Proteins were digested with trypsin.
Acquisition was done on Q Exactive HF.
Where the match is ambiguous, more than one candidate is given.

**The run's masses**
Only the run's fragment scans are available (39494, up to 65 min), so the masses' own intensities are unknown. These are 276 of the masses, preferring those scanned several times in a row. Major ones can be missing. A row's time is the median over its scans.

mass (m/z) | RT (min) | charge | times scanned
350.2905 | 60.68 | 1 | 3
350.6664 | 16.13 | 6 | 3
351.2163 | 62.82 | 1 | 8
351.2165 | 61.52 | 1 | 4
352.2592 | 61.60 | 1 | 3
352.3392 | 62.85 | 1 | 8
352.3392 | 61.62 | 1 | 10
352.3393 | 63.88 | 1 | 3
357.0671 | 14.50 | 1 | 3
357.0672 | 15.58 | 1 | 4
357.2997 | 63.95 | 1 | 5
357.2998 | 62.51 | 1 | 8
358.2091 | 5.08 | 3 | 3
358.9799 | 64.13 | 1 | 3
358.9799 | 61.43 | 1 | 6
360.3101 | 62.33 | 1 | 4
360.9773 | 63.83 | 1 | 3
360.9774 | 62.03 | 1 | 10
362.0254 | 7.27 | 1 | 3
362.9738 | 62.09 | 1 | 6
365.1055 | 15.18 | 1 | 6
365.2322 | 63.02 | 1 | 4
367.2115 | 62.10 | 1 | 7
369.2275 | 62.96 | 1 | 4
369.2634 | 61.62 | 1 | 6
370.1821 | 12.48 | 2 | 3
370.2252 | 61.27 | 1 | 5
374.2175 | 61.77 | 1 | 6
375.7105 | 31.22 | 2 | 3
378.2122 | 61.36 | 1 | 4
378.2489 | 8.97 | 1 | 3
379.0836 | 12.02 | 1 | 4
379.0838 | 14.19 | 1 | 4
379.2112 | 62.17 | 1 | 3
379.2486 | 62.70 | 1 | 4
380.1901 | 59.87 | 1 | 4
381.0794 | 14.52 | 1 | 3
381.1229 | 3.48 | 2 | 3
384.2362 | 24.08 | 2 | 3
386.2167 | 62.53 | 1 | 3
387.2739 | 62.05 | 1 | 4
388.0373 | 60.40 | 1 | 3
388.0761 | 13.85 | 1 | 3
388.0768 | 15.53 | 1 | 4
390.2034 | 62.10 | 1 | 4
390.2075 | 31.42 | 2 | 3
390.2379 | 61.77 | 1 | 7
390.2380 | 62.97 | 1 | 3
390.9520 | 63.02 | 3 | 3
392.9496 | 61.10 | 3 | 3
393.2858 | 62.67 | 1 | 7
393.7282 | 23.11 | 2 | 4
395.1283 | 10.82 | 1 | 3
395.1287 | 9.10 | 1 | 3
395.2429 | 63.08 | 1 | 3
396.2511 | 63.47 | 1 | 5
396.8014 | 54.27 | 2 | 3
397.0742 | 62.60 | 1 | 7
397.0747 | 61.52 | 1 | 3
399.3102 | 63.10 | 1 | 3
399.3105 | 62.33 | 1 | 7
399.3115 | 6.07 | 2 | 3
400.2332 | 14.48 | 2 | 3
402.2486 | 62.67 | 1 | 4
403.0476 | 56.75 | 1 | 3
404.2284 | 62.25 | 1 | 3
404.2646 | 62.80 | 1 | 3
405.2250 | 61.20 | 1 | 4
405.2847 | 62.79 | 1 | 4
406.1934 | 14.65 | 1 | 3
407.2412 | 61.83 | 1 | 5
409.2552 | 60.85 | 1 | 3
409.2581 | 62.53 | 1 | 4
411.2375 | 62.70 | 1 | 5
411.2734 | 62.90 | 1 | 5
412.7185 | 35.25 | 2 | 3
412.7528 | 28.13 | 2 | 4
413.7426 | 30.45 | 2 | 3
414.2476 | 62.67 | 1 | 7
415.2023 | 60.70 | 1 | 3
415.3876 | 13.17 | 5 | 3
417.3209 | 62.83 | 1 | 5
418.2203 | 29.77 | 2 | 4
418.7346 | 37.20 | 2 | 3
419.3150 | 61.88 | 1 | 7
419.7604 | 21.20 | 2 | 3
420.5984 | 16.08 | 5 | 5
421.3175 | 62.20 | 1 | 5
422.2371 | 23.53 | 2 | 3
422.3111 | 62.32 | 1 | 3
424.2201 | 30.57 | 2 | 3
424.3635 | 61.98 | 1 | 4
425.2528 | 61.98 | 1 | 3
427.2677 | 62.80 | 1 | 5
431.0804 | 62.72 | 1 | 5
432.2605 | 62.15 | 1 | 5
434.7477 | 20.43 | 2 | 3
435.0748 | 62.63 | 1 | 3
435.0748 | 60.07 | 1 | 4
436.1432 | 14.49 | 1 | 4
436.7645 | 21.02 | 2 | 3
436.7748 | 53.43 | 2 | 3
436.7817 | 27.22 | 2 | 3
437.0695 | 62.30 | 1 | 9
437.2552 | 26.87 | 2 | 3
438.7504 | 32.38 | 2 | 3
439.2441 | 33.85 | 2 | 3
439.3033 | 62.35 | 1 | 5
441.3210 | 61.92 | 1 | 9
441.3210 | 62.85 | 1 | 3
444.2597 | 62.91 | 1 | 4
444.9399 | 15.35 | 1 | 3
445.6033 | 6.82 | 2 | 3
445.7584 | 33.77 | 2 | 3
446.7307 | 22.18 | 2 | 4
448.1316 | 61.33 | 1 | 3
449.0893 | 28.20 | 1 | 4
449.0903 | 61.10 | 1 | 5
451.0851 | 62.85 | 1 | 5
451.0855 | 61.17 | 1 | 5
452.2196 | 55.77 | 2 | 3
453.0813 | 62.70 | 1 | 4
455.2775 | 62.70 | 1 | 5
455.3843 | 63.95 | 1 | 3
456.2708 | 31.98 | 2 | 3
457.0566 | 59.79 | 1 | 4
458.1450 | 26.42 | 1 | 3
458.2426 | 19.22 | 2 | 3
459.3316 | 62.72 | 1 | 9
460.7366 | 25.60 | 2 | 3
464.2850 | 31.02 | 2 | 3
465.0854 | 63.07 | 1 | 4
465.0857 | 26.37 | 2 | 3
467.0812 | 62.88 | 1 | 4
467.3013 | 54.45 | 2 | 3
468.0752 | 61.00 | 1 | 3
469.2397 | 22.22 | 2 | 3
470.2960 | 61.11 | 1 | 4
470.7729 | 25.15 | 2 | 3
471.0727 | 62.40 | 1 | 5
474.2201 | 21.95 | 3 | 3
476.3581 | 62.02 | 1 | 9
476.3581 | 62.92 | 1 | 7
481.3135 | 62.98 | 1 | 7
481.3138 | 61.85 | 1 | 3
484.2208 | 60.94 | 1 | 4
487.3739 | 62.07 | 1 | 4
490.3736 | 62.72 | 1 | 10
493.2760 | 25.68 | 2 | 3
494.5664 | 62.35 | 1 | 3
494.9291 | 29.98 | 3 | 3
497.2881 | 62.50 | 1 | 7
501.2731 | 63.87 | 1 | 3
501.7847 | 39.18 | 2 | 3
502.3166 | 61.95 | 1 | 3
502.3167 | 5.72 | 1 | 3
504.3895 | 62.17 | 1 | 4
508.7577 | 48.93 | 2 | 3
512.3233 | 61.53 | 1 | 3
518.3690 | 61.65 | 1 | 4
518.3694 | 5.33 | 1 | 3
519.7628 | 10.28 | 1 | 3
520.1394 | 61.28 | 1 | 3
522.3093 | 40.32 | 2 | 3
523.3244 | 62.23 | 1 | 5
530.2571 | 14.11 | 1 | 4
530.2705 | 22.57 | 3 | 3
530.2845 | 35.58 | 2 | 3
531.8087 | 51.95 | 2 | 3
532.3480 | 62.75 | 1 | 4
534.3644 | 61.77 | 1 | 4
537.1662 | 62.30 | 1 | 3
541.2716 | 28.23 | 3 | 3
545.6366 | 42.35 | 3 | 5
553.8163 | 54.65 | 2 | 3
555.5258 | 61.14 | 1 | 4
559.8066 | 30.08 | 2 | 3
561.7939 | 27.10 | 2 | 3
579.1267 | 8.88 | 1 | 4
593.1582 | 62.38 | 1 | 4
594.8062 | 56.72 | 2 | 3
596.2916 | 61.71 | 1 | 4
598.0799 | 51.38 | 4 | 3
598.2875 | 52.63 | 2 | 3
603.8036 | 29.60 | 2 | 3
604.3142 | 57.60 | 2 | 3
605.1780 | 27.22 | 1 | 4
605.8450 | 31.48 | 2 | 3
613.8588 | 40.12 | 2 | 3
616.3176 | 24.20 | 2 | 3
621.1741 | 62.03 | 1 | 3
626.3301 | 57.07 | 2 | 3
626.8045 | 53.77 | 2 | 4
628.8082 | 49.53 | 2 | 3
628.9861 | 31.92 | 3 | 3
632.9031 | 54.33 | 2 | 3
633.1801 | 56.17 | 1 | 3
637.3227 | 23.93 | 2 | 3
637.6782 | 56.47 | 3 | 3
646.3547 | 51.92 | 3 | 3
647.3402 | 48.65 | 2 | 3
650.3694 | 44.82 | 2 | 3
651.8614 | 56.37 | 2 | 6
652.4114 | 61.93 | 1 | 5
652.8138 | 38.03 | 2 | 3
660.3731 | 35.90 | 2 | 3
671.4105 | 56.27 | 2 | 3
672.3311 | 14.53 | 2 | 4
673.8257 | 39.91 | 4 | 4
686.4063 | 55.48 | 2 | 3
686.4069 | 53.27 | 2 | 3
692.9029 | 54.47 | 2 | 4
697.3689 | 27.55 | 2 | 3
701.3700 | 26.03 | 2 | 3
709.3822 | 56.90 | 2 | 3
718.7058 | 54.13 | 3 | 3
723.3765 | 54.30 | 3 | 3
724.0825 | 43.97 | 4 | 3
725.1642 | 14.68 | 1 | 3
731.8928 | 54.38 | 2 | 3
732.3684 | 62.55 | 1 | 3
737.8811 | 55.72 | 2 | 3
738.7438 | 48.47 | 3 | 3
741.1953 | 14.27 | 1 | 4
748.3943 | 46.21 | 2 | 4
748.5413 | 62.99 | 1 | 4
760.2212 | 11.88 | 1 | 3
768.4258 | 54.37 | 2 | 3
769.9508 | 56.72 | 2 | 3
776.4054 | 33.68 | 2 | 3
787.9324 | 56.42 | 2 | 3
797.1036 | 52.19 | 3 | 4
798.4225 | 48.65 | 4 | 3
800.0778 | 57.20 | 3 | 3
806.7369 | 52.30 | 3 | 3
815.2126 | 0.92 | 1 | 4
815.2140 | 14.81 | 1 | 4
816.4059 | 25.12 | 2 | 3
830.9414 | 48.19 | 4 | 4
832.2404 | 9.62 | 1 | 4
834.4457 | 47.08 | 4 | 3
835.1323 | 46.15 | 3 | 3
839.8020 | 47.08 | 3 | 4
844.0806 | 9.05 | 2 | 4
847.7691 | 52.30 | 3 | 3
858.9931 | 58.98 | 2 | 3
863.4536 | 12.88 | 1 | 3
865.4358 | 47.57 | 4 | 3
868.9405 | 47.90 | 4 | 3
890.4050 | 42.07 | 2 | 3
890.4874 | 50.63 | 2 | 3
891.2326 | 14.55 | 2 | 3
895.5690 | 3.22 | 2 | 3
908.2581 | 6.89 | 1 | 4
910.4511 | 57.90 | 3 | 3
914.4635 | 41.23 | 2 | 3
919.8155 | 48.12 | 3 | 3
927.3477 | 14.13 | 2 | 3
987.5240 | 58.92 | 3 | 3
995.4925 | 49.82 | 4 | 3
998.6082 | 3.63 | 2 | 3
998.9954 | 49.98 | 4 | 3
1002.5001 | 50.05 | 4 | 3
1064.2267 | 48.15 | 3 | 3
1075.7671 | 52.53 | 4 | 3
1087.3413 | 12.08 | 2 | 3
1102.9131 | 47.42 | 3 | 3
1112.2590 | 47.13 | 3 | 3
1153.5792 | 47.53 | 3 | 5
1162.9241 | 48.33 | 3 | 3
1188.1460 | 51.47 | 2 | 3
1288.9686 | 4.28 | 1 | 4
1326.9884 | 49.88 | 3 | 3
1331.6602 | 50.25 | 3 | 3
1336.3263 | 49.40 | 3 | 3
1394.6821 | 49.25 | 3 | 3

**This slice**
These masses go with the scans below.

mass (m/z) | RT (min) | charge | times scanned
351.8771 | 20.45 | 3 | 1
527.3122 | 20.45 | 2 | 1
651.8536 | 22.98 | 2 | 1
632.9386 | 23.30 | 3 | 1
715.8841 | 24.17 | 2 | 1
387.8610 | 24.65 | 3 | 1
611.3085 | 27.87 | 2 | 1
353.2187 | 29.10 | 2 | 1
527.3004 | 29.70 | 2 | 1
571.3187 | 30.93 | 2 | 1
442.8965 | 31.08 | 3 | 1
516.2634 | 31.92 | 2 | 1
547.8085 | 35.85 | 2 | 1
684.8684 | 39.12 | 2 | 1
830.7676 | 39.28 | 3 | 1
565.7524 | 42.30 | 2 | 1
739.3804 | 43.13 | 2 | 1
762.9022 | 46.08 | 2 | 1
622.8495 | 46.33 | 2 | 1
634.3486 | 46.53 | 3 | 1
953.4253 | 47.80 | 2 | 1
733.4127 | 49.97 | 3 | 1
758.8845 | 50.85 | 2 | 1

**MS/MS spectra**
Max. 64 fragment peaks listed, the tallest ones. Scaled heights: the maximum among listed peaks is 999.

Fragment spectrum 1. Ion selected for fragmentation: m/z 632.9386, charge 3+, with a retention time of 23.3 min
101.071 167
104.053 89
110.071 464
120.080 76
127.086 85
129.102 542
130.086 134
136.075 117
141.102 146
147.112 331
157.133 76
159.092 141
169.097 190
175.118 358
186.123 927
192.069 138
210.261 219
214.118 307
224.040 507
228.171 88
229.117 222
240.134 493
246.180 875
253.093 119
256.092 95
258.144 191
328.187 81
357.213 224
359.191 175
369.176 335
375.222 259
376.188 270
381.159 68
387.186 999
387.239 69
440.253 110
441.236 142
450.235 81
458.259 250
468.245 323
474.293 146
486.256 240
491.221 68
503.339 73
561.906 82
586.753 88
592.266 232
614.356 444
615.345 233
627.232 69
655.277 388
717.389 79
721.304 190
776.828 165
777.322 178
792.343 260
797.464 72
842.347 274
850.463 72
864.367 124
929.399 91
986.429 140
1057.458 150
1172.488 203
Plausible peptides:
1. NVMGWHDAGHAETDSGGR - very strong
Peak identities: 104.053 (immonium M); 110.071 (immonium H); 159.092 (immonium W); 175.118 (y1); 186.123 (a2); 214.118 (b2); 376.188 (y4); 491.221 (y5); 586.753 (y12++); 592.266 (y6); 655.277 (y13++); 721.304 (y7); 776.828 (y15++); 792.343 (y8); 842.347 (y16++); 929.399 (y9); 986.429 (y10); 1057.458 (y11); 1172.488 (y12)

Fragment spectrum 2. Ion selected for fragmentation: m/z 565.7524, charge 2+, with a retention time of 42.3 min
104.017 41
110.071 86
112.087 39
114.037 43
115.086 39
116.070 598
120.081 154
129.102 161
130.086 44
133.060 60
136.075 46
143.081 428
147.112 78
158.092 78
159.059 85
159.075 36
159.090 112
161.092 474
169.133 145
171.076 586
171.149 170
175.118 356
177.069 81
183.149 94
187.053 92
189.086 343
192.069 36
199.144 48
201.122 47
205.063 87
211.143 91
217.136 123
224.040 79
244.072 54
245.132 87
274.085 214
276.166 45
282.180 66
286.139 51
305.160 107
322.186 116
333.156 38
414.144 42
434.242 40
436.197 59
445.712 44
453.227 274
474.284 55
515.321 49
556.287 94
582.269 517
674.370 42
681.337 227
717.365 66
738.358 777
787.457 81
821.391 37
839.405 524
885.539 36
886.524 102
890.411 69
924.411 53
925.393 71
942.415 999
Plausible peptides:
1. STCTGVEMFR - strong
Peak identities: 112.087 (immonium R-NH3); 120.081 (immonium F); 158.092 (y1-NH3); 159.075 (int(TG)); 161.092 (a2); 171.076 (b2-H2O); 175.118 (y1); 177.069 (int(TC-CO)); 187.053 (int(TC-H2O)); 189.086 (b2); 205.063 (int(TC)); 274.085 (b3-H2O); 286.139 (int(GVE)); 305.160 (y2-NH3); 322.186 (y2); 436.197 (y3-NH3); 453.227 (y3); 582.269 (y4); 681.337 (y5); 738.358 (y6); 821.391 (y7-H2O); 839.405 (y7); 924.411 (y8-H2O); 925.393 (y8-NH3); 942.415 (y8)

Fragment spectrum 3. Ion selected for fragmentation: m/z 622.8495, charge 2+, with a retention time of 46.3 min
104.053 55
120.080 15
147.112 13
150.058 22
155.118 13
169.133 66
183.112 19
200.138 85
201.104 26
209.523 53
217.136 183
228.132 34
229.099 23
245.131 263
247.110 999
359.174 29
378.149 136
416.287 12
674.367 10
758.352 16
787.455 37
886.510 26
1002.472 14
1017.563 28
Plausible peptides:
1. NLMVLEEGVIK - very strong
Peak identities: 104.053 (immonium M); 147.112 (y1); 200.138 (a2); 228.132 (b2); 359.174 (b3); 416.287 (y4); 674.367 (y6); 787.455 (y7); 886.510 (y8); 1017.563 (y9)

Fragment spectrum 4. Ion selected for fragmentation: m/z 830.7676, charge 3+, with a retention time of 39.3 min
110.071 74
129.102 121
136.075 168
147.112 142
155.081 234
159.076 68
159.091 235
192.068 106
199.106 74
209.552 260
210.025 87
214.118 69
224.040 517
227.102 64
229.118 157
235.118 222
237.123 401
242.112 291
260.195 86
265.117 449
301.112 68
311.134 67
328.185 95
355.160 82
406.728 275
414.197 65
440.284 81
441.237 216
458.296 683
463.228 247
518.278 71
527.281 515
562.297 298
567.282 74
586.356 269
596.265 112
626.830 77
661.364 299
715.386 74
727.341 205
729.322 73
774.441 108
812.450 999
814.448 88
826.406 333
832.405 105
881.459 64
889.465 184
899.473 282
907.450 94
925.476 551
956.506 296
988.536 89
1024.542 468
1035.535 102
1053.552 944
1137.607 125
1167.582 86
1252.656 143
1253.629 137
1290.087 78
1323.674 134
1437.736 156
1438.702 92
Plausible peptides:
1. TYVPHEVVVLDANPGSPEGAPTLK - very strong
Peak identities: 110.071 (immonium H); 129.102 (y1-H2O); 136.075 (immonium Y); 147.112 (y1); 155.081 (int(PG)); 199.106 (int(PT)); 227.102 (int(PE)); 229.118 (int(EV)); 235.118 (int(PH)); 237.123 (a2); 242.112 (int(PGS)); 260.195 (y2); 265.117 (b2); 301.112 (int(DAN)); 328.185 (int(EVV)); 355.160 (int(PEGA)); 406.728 (y8++); 414.197 (int(LDAN)); 440.284 (y4-H2O); 441.237 (y9-H2O++); 458.296 (y4); 463.228 (int(VPHE)); 518.278 (y11-H2O++); 527.281 (y11++); 562.297 (int(PHEVV)); 586.356 (y6); 626.830 (b11++); 661.364 (int(PHEVVV)); 715.386 (y7); 727.341 (b6); 812.450 (y8); 826.406 (b7); 881.459 (y9-H2O); 899.473 (y9); 925.476 (b8); 956.506 (y10); 1024.542 (b9); 1035.535 (y11-H2O); 1053.552 (y11); 1167.582 (y12); 1252.656 (b11); 1323.674 (b12); 1437.736 (b13)

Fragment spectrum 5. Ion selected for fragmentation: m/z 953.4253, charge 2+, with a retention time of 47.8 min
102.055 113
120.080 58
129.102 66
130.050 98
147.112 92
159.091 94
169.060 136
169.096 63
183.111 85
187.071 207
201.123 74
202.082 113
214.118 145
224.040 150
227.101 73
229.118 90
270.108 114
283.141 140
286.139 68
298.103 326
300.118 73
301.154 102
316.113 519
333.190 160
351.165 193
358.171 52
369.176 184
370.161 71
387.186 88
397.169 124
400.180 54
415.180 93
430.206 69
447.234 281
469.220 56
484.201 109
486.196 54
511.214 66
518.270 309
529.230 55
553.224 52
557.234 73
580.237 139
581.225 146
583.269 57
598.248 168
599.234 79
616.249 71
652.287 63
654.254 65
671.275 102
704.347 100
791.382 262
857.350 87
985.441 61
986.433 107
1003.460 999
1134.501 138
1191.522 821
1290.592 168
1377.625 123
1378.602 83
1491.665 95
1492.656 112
Plausible peptides:
1. EGEVNSVGMPDSWANWK - very strong
Peak identities: 102.055 (a1); 129.102 (y1-H2O); 147.112 (y1); 159.091 (immonium W); 169.060 (b2-H2O); 187.071 (b2); 201.123 (int(EV-CO)); 202.082 (int(NS)); 214.118 (int(VN)); 229.118 (int(EV)); 286.139 (int(GEV)); 298.103 (b3-H2O); 300.118 (int(PDS)); 316.113 (b3); 333.190 (y2); 358.171 (int(NSVG)); 387.186 (a4); 397.169 (b4-H2O); 400.180 (int(GEVN)); 415.180 (b4); 430.206 (y3-NH3); 447.234 (y3); 486.196 (int(PDSW)); 511.214 (b5-H2O); 518.270 (y4); 557.234 (int(PDSWA)); 598.248 (b6-H2O); 599.234 (b6-NH3); 671.275 (int(PDSWAN)); 704.347 (y5); 791.382 (y6); 986.433 (y8-NH3); 1003.460 (y8); 1134.501 (y9); 1191.522 (y10); 1290.592 (y11); 1377.625 (y12); 1491.665 (y13); 1492.656 (y13 13C)

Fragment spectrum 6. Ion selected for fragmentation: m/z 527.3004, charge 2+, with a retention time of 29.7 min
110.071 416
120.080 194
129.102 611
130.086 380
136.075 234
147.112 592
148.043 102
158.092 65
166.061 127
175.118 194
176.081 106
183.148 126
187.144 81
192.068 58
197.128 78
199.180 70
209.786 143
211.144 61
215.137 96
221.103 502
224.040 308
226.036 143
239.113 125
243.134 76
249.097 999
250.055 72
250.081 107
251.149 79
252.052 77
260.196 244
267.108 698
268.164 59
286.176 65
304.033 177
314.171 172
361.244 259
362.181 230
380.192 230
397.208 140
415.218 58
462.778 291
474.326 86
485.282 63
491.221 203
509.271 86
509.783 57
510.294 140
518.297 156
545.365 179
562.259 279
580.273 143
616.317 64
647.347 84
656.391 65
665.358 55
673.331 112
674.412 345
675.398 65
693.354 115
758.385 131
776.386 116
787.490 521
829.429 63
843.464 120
Plausible peptides:
1. EHLEALTLK - very strong
Peak identities: 110.071 (immonium H); 129.102 (y1-H2O); 130.086 (y1-NH3); 147.112 (y1); 187.144 (int(LT-CO)); 197.128 (int(LT-H2O)); 215.137 (int(LT)); 239.113 (a2); 243.134 (int(LE)); 249.097 (b2-H2O); 251.149 (int(HL)); 260.196 (y2); 267.108 (b2); 268.164 (int(ALT-H2O)); 286.176 (int(ALT)); 314.171 (int(LEA)); 361.244 (y3); 362.181 (b3-H2O); 380.192 (b3); 415.218 (int(EALT)); 462.778 (y8++); 474.326 (y4); 491.221 (b4-H2O); 518.297 (p-H2O++); 545.365 (y5); 562.259 (b5-H2O); 580.273 (b5); 656.391 (y6-H2O); 665.358 (a6); 674.412 (y6); 693.354 (b6); 776.386 (b7-H2O); 787.490 (y7)

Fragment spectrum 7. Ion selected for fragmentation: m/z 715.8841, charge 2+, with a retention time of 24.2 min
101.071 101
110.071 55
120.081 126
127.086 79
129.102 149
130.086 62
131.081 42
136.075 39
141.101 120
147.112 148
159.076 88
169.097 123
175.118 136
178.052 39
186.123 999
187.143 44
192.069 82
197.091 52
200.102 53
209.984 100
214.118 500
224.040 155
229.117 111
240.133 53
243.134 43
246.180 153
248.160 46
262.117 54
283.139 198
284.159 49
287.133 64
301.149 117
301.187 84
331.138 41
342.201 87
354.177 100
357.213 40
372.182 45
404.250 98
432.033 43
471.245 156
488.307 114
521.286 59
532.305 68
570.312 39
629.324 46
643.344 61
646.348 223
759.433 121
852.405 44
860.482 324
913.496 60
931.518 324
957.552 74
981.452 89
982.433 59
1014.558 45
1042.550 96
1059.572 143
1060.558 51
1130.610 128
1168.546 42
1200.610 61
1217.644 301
Plausible peptides:
1. NVSAQASLNQGTIK - strong
Peak identities: 101.071 (immonium Q); 129.102 (y1-H2O); 130.086 (y1-NH3); 131.081 (int(SA-CO)); 147.112 (y1); 159.076 (int(SA)); 186.123 (a2); 197.091 (b2-NH3); 200.102 (int(AQ)); 214.118 (b2); 283.139 (b3-H2O); 287.133 (int(SAQ)); 301.149 (b3); 354.177 (b4-H2O); 372.182 (b4); 521.286 (y10-H2O++); 643.344 (y6-NH3); 860.482 (y8); 931.518 (y9); 1042.550 (y10-NH3); 1059.572 (y10); 1130.610 (y11); 1200.610 (y12-NH3); 1217.644 (y12)

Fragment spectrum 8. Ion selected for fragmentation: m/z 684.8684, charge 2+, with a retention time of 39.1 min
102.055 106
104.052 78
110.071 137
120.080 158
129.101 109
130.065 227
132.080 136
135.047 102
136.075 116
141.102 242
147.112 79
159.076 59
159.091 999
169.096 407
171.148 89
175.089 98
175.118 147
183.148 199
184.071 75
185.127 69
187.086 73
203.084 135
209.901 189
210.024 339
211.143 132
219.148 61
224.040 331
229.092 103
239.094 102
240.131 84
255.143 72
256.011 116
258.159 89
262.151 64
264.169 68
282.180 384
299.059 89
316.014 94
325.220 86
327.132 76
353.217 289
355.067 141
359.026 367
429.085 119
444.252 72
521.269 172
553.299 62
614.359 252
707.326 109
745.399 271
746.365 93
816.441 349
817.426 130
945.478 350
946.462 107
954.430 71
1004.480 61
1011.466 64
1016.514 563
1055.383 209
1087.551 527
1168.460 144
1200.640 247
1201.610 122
Plausible peptides:
1. APLAAEAMGITAPR - very strong
Peak identities: 102.055 (immonium E); 104.052 (immonium M); 141.102 (a2); 169.096 (b2); 175.118 (y1); 255.143 (y2-NH3); 264.169 (b3-H2O); 282.180 (b3); 325.220 (a4); 353.217 (b4); 444.252 (y4); 553.299 (b6); 614.359 (y6); 745.399 (y7); 816.441 (y8); 945.478 (y9); 1016.514 (y10); 1087.551 (y11); 1200.640 (y12)

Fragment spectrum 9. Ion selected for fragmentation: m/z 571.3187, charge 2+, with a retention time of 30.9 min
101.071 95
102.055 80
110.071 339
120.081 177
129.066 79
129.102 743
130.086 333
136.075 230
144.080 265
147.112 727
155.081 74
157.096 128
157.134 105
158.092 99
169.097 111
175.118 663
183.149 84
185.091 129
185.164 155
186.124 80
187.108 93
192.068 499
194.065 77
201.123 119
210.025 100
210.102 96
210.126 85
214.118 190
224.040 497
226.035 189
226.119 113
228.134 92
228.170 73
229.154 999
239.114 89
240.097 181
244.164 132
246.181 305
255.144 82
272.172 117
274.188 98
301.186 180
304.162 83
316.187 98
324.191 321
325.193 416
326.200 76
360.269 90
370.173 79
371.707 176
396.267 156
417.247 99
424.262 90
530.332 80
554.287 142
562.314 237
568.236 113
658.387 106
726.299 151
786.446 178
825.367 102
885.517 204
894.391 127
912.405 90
Plausible peptides:
1. QQVQQLLER - very strong
Peak identities: 101.071 (a1); 102.055 (immonium E); 158.092 (y1-NH3); 175.118 (y1); 239.114 (b2-H2O); 240.097 (b2-NH3); 304.162 (y2); 417.247 (y3); 530.332 (y4); 562.314 (p-H2O++); 658.387 (y5); 786.446 (y6); 885.517 (y7)

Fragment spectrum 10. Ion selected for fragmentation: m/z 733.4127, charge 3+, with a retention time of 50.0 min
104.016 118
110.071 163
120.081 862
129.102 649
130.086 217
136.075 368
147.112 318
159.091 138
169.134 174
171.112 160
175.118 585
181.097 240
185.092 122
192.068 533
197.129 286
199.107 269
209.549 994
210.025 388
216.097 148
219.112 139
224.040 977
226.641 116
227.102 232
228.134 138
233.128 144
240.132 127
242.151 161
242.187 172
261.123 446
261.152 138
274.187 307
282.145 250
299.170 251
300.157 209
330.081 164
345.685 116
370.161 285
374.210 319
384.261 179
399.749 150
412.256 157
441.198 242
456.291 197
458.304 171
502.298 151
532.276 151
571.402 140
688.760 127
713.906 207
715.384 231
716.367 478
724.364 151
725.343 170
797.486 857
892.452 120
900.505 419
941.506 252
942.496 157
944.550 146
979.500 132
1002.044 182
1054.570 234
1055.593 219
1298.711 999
Plausible peptides:
1. VPTTPYLKPEQFPELAVLR - strong
Peak identities: 120.081 (immonium F); 136.075 (immonium Y); 169.134 (a2); 175.118 (y1); 197.129 (b2); 282.145 (int(PTT-H2O)); 300.157 (int(PTT)); 374.210 (int(PYL)); 458.304 (y4); 502.298 (int(PYLK)); 571.402 (y5); 713.906 (y12++); 797.486 (y7); 900.505 (b8); 944.550 (y8); 1055.593 (y9-NH3); 1298.711 (y11)

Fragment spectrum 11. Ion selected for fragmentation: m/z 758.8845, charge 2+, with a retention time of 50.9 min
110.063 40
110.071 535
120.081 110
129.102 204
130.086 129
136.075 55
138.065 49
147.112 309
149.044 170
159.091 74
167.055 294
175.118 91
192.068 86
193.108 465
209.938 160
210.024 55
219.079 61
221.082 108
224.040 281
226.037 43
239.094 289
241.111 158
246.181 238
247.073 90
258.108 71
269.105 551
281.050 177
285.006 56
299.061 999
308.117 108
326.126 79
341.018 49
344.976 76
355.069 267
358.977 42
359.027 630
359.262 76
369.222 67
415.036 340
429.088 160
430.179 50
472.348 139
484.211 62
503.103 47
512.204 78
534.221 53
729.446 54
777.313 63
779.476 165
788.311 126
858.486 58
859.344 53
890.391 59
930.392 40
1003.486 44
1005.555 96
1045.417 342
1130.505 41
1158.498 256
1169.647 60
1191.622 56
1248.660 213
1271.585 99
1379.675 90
Plausible peptides:
1. HMGWFEAADLIVK - very strong
Peak identities: 110.071 (immonium H); 120.081 (immonium F); 129.102 (y1-H2O); 130.086 (y1-NH3); 147.112 (y1); 159.091 (immonium W); 241.111 (a2); 246.181 (y2); 258.108 (int(AAD)); 269.105 (b2); 308.117 (b3-H2O); 326.126 (b3); 359.262 (y3); 430.179 (b7++); 472.348 (y4); 484.211 (a4); 512.204 (b4); 729.446 (y7); 788.311 (b6); 858.486 (y8); 859.344 (b7); 930.392 (b8); 1005.555 (y9); 1045.417 (b9); 1130.505 (a10); 1158.498 (b10); 1191.622 (y10); 1248.660 (y11); 1271.585 (b11); 1379.675 (y12)

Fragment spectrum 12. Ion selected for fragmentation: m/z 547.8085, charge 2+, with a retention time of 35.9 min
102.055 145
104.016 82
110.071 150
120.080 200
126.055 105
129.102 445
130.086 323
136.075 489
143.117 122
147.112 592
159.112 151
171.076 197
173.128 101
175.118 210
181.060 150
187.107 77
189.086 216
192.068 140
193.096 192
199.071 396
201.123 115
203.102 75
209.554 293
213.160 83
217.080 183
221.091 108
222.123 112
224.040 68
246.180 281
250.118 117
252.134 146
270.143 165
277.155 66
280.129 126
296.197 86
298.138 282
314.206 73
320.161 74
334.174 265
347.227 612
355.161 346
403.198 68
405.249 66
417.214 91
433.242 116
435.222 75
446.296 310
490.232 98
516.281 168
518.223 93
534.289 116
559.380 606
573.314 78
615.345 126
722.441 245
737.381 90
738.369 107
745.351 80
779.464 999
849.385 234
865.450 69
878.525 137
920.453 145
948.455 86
Plausible peptides:
1. ESVGYLVTVK - very strong
Peak identities: 102.055 (a1); 129.102 (y1-H2O); 130.086 (y1-NH3); 136.075 (immonium Y); 147.112 (y1); 159.112 (int(SV-CO)); 173.128 (int(VT-CO)); 187.107 (int(SV)); 189.086 (a2); 193.096 (int(GY-CO)); 199.071 (b2-H2O); 201.123 (int(VT)); 213.160 (int(LV)); 217.080 (b2); 221.091 (int(GY)); 246.180 (y2); 277.155 (int(YL)); 296.197 (int(LVT-H2O)); 298.138 (b3-H2O); 314.206 (int(LVT)); 320.161 (int(VGY)); 334.174 (int(GYL)); 347.227 (y3); 355.161 (b4-H2O); 433.242 (int(VGYL)); 446.296 (y4); 518.223 (b5-H2O); 559.380 (y5); 722.441 (y6); 779.464 (y7); 878.525 (y8)

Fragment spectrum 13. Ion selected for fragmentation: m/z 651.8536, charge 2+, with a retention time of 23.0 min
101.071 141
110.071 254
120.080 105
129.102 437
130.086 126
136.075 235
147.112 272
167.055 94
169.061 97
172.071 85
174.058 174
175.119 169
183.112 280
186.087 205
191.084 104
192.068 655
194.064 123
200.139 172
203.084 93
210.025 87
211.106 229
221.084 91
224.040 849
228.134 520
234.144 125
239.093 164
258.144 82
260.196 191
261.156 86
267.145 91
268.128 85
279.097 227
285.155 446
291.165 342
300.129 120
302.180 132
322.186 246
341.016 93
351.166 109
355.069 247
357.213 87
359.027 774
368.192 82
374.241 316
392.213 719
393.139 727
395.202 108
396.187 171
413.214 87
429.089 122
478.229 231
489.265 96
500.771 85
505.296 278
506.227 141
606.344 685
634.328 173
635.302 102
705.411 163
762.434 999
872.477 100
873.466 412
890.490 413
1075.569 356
Plausible peptides:
1. LNGQQGVTITGSK - very strong
Peak identities: 101.071 (immonium Q); 129.102 (y1-H2O); 130.086 (y1-NH3); 147.112 (y1); 172.071 (int(NG)); 186.087 (int(GQ)); 200.139 (a2); 211.106 (b2-NH3); 228.134 (b2); 234.144 (y2); 258.144 (int(GVT)); 267.145 (b3-H2O); 268.128 (b3-NH3); 285.155 (b3); 291.165 (y3); 300.129 (int(NGQ)); 392.213 (y4); 395.202 (b4-H2O); 396.187 (b4-NH3); 413.214 (b4); 500.771 (y10-H2O++); 505.296 (y5); 606.344 (y6); 705.411 (y7); 762.434 (y8); 872.477 (y9-H2O); 873.466 (y9-NH3); 890.490 (y9); 1075.569 (y11)

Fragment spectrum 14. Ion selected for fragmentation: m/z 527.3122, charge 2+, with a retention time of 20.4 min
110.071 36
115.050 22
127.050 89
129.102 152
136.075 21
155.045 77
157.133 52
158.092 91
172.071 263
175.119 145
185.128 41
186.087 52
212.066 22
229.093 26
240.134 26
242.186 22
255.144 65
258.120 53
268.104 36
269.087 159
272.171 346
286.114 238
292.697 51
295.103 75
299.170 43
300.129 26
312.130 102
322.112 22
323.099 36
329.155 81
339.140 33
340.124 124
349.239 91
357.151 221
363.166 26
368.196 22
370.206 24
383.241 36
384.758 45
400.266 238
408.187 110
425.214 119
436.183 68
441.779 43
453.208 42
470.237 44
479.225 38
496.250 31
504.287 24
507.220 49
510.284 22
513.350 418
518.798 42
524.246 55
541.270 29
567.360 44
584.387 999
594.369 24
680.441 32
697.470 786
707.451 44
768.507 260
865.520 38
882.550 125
Plausible peptides:
1. GNNALAIKPR - very strong
Peak identities: 155.045 (b2-NH3); 157.133 (int(AL-CO)); 158.092 (y1-NH3); 172.071 (b2); 175.119 (y1); 185.128 (int(AL)); 186.087 (int(NA)); 229.093 (int(NN)); 242.186 (int(IK)); 255.144 (y2-NH3); 258.120 (a3); 268.104 (b3-H2O); 269.087 (b3-NH3); 272.171 (y2); 286.114 (b3); 292.697 (y5++); 299.170 (int(NAL)); 300.129 (int(NNA)); 329.155 (a4); 339.140 (b4-H2O); 340.124 (b4-NH3); 349.239 (y6++); 357.151 (b4); 370.206 (int(NALA)); 383.241 (y3-NH3); 384.758 (y7++); 400.266 (y3); 441.779 (y8++); 453.208 (b5-NH3); 470.237 (b5); 513.350 (y4); 518.798 (p-NH3++); 524.246 (b6-NH3); 541.270 (b6); 567.360 (y5-NH3); 584.387 (y5); 680.441 (y6-NH3); 697.470 (y6); 768.507 (y7); 865.520 (y8-NH3); 882.550 (y8)

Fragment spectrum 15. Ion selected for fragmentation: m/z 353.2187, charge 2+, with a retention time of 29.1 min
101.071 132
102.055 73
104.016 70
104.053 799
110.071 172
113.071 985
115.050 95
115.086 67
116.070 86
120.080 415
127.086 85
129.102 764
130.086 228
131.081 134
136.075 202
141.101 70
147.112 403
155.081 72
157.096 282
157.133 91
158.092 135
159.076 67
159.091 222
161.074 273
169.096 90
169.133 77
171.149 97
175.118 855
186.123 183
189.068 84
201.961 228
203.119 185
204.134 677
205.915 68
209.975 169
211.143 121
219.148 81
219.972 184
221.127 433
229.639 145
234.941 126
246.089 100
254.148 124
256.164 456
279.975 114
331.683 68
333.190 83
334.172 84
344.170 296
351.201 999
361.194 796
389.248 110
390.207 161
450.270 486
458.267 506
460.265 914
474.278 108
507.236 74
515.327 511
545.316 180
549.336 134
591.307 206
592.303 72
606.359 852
Plausible peptides:
1. VGVVFGK - very strong
Peak identities: 120.080 (immonium F); 129.102 (a2); 130.086 (y1-NH3); 147.112 (y1); 157.096 (b2); 186.123 (y2-H2O); 204.134 (y2); 256.164 (b3); 333.190 (y3-H2O); 334.172 (y3-NH3); 351.201 (y3); 450.270 (y4); 549.336 (y5); 606.359 (y6)

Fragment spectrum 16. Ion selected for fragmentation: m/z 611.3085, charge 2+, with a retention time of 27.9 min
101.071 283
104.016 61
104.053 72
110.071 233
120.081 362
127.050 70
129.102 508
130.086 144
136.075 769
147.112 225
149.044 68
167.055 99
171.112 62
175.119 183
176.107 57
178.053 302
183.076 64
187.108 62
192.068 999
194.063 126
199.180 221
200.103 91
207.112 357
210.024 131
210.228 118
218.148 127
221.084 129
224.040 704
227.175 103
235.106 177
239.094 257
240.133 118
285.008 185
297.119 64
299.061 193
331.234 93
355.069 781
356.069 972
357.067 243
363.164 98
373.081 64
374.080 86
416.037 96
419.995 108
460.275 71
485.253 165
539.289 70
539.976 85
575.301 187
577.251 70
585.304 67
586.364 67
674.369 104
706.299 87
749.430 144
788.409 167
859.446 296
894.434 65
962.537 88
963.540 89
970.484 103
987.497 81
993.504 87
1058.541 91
Plausible peptides:
1. YAQANVDELAK - very strong
Peak identities: 101.071 (immonium Q); 129.102 (y1-H2O); 130.086 (y1-NH3); 136.075 (immonium Y); 147.112 (y1); 207.112 (a2); 218.148 (y2); 235.106 (b2); 331.234 (y3); 363.164 (b3); 460.275 (y4); 485.253 (y9-H2O++); 575.301 (y5); 674.369 (y6); 788.409 (y7); 859.446 (y8); 970.484 (y9-NH3); 987.497 (y9); 1058.541 (y10)

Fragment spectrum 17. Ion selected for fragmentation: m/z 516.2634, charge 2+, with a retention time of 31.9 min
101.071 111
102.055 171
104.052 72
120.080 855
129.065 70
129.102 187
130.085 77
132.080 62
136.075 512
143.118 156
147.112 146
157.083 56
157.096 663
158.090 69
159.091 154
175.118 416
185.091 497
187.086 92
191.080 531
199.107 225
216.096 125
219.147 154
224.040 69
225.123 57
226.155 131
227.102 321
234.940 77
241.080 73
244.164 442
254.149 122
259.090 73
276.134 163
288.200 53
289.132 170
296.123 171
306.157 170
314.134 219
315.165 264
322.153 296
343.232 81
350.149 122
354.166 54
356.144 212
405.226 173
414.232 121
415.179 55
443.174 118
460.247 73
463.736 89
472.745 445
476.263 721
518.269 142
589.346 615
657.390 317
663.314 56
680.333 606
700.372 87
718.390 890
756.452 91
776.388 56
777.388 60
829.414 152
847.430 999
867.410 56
Plausible peptides:
1. SPEELAVMR - very strong
Peak identities: 102.055 (immonium E); 104.052 (immonium M); 157.096 (a2); 158.090 (y1-NH3); 175.118 (y1); 185.091 (b2); 199.107 (int(PE-CO)); 227.102 (int(PE)); 241.080 (int(EE-H2O)); 259.090 (int(EE)); 289.132 (y2-NH3); 296.123 (b3-H2O); 306.157 (y2); 314.134 (b3); 356.144 (int(PEE)); 405.226 (y3); 415.179 (a4); 443.174 (b4); 463.736 (y8-H2O++); 472.745 (y8++); 476.263 (y4); 589.346 (y5); 700.372 (y6-H2O); 718.390 (y6); 829.414 (y7-H2O); 847.430 (y7)

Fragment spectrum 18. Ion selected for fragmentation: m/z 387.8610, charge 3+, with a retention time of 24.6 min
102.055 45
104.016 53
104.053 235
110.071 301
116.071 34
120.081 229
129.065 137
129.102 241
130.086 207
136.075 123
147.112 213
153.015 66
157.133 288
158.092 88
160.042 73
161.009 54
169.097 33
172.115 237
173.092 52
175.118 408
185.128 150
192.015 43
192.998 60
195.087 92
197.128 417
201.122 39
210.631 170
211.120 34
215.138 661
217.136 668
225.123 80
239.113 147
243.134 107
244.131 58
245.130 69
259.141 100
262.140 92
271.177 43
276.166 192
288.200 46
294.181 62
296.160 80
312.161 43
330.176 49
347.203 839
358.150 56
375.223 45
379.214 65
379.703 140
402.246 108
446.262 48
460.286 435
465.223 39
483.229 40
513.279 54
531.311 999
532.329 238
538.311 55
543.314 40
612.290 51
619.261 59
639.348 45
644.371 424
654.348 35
Plausible peptides:
1. YGHFNPALDK - strong
Peak identities: 110.071 (immonium H); 120.081 (immonium F); 129.102 (y1-H2O); 130.086 (y1-NH3); 136.075 (immonium Y); 147.112 (y1); 244.131 (y2-H2O); 262.140 (y2); 358.150 (b3); 375.223 (y3); 446.262 (y4); 543.314 (y5); 619.261 (b5); 639.348 (y6-H2O)

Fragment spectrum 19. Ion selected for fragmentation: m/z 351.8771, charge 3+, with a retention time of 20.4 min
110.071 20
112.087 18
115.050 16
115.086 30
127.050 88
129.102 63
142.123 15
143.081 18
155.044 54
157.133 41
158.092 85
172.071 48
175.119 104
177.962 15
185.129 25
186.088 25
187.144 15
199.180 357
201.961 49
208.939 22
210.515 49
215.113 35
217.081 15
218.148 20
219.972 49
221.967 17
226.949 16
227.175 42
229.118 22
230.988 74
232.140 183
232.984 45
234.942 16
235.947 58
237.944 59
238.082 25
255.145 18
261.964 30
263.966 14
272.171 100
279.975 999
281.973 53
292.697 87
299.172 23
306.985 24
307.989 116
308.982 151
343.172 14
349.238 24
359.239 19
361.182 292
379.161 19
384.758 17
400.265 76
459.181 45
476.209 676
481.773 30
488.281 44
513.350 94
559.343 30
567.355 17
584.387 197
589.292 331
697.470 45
Same neutral mass as scan 14, in a different charge state and at about the same time. Recurring here: that scan's y2, y3, y4, y5, y5++, y6, y6++ and y7++.
Plausible peptides:
1. GNNALAIKPR - very strong
Peak identities: 112.087 (immonium R-NH3); 155.044 (b2-NH3); 158.092 (y1-NH3); 172.071 (b2); 175.119 (y1); 255.145 (y2-NH3); 272.171 (y2); 292.697 (y5++); 349.238 (y6++); 384.758 (y7++); 400.265 (y3); 513.350 (y4); 567.355 (y5-NH3); 584.387 (y5); 697.470 (y6)

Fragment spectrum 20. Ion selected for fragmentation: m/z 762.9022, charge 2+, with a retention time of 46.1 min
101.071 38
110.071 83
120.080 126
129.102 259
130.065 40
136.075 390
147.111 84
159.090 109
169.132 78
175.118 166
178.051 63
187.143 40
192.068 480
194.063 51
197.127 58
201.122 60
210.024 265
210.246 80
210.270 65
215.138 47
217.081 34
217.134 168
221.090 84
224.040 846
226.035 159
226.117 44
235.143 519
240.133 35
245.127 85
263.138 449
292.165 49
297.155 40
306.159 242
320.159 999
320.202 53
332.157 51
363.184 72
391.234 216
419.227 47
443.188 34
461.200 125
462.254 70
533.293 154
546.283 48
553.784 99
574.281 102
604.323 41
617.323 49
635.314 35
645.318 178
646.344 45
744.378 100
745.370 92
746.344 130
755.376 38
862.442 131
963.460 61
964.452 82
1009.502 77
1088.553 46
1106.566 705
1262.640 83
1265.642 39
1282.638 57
Plausible peptides:
1. VYGVPFSEIAVSEK - very strong
Peak identities: 120.080 (immonium F); 129.102 (y1-H2O); 136.075 (immonium Y); 147.111 (y1); 169.132 (int(VP-CO)); 197.127 (int(VP)); 217.081 (int(SE)); 221.090 (int(YG)); 235.143 (a2); 245.127 (b2-H2O); 263.138 (b2); 292.165 (a3); 320.159 (b3); 332.157 (int(PFS)); 363.184 (y3); 391.234 (a4); 419.227 (b4); 461.200 (int(PFSE)); 462.254 (y4); 533.293 (y5); 553.784 (y10++); 574.281 (int(PFSEI)); 645.318 (int(PFSEIA)); 862.442 (y8); 1009.502 (y9); 1088.553 (y10-H2O); 1106.566 (y10); 1262.640 (y12)

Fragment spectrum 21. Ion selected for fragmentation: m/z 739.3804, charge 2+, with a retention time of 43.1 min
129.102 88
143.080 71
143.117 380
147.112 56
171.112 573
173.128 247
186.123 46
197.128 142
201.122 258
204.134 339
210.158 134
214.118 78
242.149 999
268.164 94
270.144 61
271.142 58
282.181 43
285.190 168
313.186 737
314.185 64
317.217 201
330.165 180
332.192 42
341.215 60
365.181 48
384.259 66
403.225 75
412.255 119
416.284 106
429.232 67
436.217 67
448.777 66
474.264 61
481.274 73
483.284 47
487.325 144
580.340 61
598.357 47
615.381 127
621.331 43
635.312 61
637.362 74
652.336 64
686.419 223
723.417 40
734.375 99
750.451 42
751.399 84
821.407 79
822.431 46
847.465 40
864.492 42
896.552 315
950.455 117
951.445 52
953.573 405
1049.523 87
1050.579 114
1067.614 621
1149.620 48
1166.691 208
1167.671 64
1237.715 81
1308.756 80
Plausible peptides:
1. SLEVVEAEFAAQGK - very strong
Peak identities: 129.102 (y1-H2O); 147.112 (y1); 173.128 (a2); 186.123 (y2-H2O); 201.122 (b2); 204.134 (y2); 330.165 (b3); 332.192 (y3); 403.225 (y4); 429.232 (b4); 474.264 (y5); 621.331 (y6); 821.407 (y8); 950.455 (y9); 1049.523 (y10)
Likely interfering peptide: AVAAVNGPIAQAVLGK/2 at m/z 739.94, with 171.112 (b2); 242.149 (b3); 313.186 (b4); 317.217 (y3); 412.255 (b5); 416.284 (y4); 487.325 (y5); 615.381 (y6); 686.419 (y7); 864.492 (b10); 896.552 (y9); 953.573 (y10); 1067.614 (y11); 1237.715 (y13); 1308.756 (y14)

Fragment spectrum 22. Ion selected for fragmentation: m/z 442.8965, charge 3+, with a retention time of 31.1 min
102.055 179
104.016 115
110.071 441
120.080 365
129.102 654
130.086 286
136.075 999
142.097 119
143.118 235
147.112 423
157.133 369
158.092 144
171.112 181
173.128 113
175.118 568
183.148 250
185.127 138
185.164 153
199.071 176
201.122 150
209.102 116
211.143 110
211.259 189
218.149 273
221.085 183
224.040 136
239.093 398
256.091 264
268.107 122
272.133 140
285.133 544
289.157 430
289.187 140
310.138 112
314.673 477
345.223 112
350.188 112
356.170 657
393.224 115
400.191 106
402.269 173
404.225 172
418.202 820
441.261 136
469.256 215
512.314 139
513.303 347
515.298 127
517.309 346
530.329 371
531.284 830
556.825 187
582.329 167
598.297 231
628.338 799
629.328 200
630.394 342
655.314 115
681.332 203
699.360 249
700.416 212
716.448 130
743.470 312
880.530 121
Plausible peptides:
1. FHALETPLENR - very strong
Peak identities: 102.055 (immonium E); 110.071 (immonium H); 120.080 (immonium F); 157.133 (int(AL-CO)); 158.092 (y1-NH3); 175.118 (y1); 183.148 (int(PL-CO)); 185.127 (int(AL)); 209.102 (int(HA)); 211.143 (int(PL)); 272.133 (y2-NH3); 285.133 (b2); 289.157 (y2); 314.673 (y5++); 356.170 (b3); 400.191 (y3-H2O); 418.202 (y3); 441.261 (a4); 469.256 (b4); 531.284 (y4); 598.297 (b5); 628.338 (y5); 681.332 (b6-H2O)

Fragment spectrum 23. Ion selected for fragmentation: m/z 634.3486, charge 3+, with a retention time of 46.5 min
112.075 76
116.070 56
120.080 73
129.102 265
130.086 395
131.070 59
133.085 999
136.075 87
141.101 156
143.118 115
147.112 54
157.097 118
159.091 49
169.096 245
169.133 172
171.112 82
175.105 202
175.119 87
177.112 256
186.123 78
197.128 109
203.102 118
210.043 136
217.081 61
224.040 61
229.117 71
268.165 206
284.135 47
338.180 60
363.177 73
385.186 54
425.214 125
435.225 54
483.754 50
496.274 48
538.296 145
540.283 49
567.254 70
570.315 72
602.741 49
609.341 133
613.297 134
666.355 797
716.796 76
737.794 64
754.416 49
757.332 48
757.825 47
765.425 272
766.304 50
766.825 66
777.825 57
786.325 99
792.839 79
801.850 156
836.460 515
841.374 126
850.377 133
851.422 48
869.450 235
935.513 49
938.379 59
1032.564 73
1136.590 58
Plausible peptides:
1. AGKPWTLDPVAVGALSYR - very strong
Peak identities: 120.080 (b3-H2O++); 136.075 (immonium Y); 159.091 (immonium W); 169.096 (b4-NH3++); 175.119 (y1); 268.165 (int(PVA)); 338.180 (y2); 385.186 (int(PWT)); 425.214 (y3); 435.225 (b8++); 483.754 (b9++); 538.296 (y4); 540.283 (b5); 609.341 (y5); 613.297 (int(PWTLD)); 666.355 (y6); 754.416 (b7); 765.425 (y7); 836.460 (y8); 869.450 (b8); 935.513 (y9); 1032.564 (y10); 1136.590 (b11)

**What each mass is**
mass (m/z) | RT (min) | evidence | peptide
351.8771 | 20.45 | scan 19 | GNNALAIKPR
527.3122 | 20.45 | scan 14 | GNNALAIKPR
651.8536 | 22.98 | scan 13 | LNGQQGVTITGSK
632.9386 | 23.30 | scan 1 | NVMGWHDAGHAETDSGGR
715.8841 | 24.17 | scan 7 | NVSAQASLNQGTIK
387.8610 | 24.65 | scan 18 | YGHFNPALDK
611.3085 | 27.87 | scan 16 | YAQANVDELAK
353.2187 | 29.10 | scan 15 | VGVVFGK
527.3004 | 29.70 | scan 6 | EHLEALTLK
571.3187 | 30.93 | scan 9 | QQVQQLLER
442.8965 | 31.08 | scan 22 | FHALETPLENR
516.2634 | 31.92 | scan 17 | SPEELAVMR
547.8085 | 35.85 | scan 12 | ESVGYLVTVK
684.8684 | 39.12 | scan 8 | APLAAEAMGITAPR
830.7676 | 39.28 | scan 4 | TYVPHEVVVLDANPGSPEGAPTLK
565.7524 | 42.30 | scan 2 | STCTGVEMFR
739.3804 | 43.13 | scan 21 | SLEVVEAEFAAQGK
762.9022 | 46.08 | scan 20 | VYGVPFSEIAVSEK
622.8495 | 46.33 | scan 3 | NLMVLEEGVIK
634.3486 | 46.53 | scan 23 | AGKPWTLDPVAVGALSYR
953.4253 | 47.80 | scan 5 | EGEVNSVGMPDSWANWK
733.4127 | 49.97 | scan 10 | VPTTPYLKPEQFPELAVLR
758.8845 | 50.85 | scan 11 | HMGWFEAADLIVK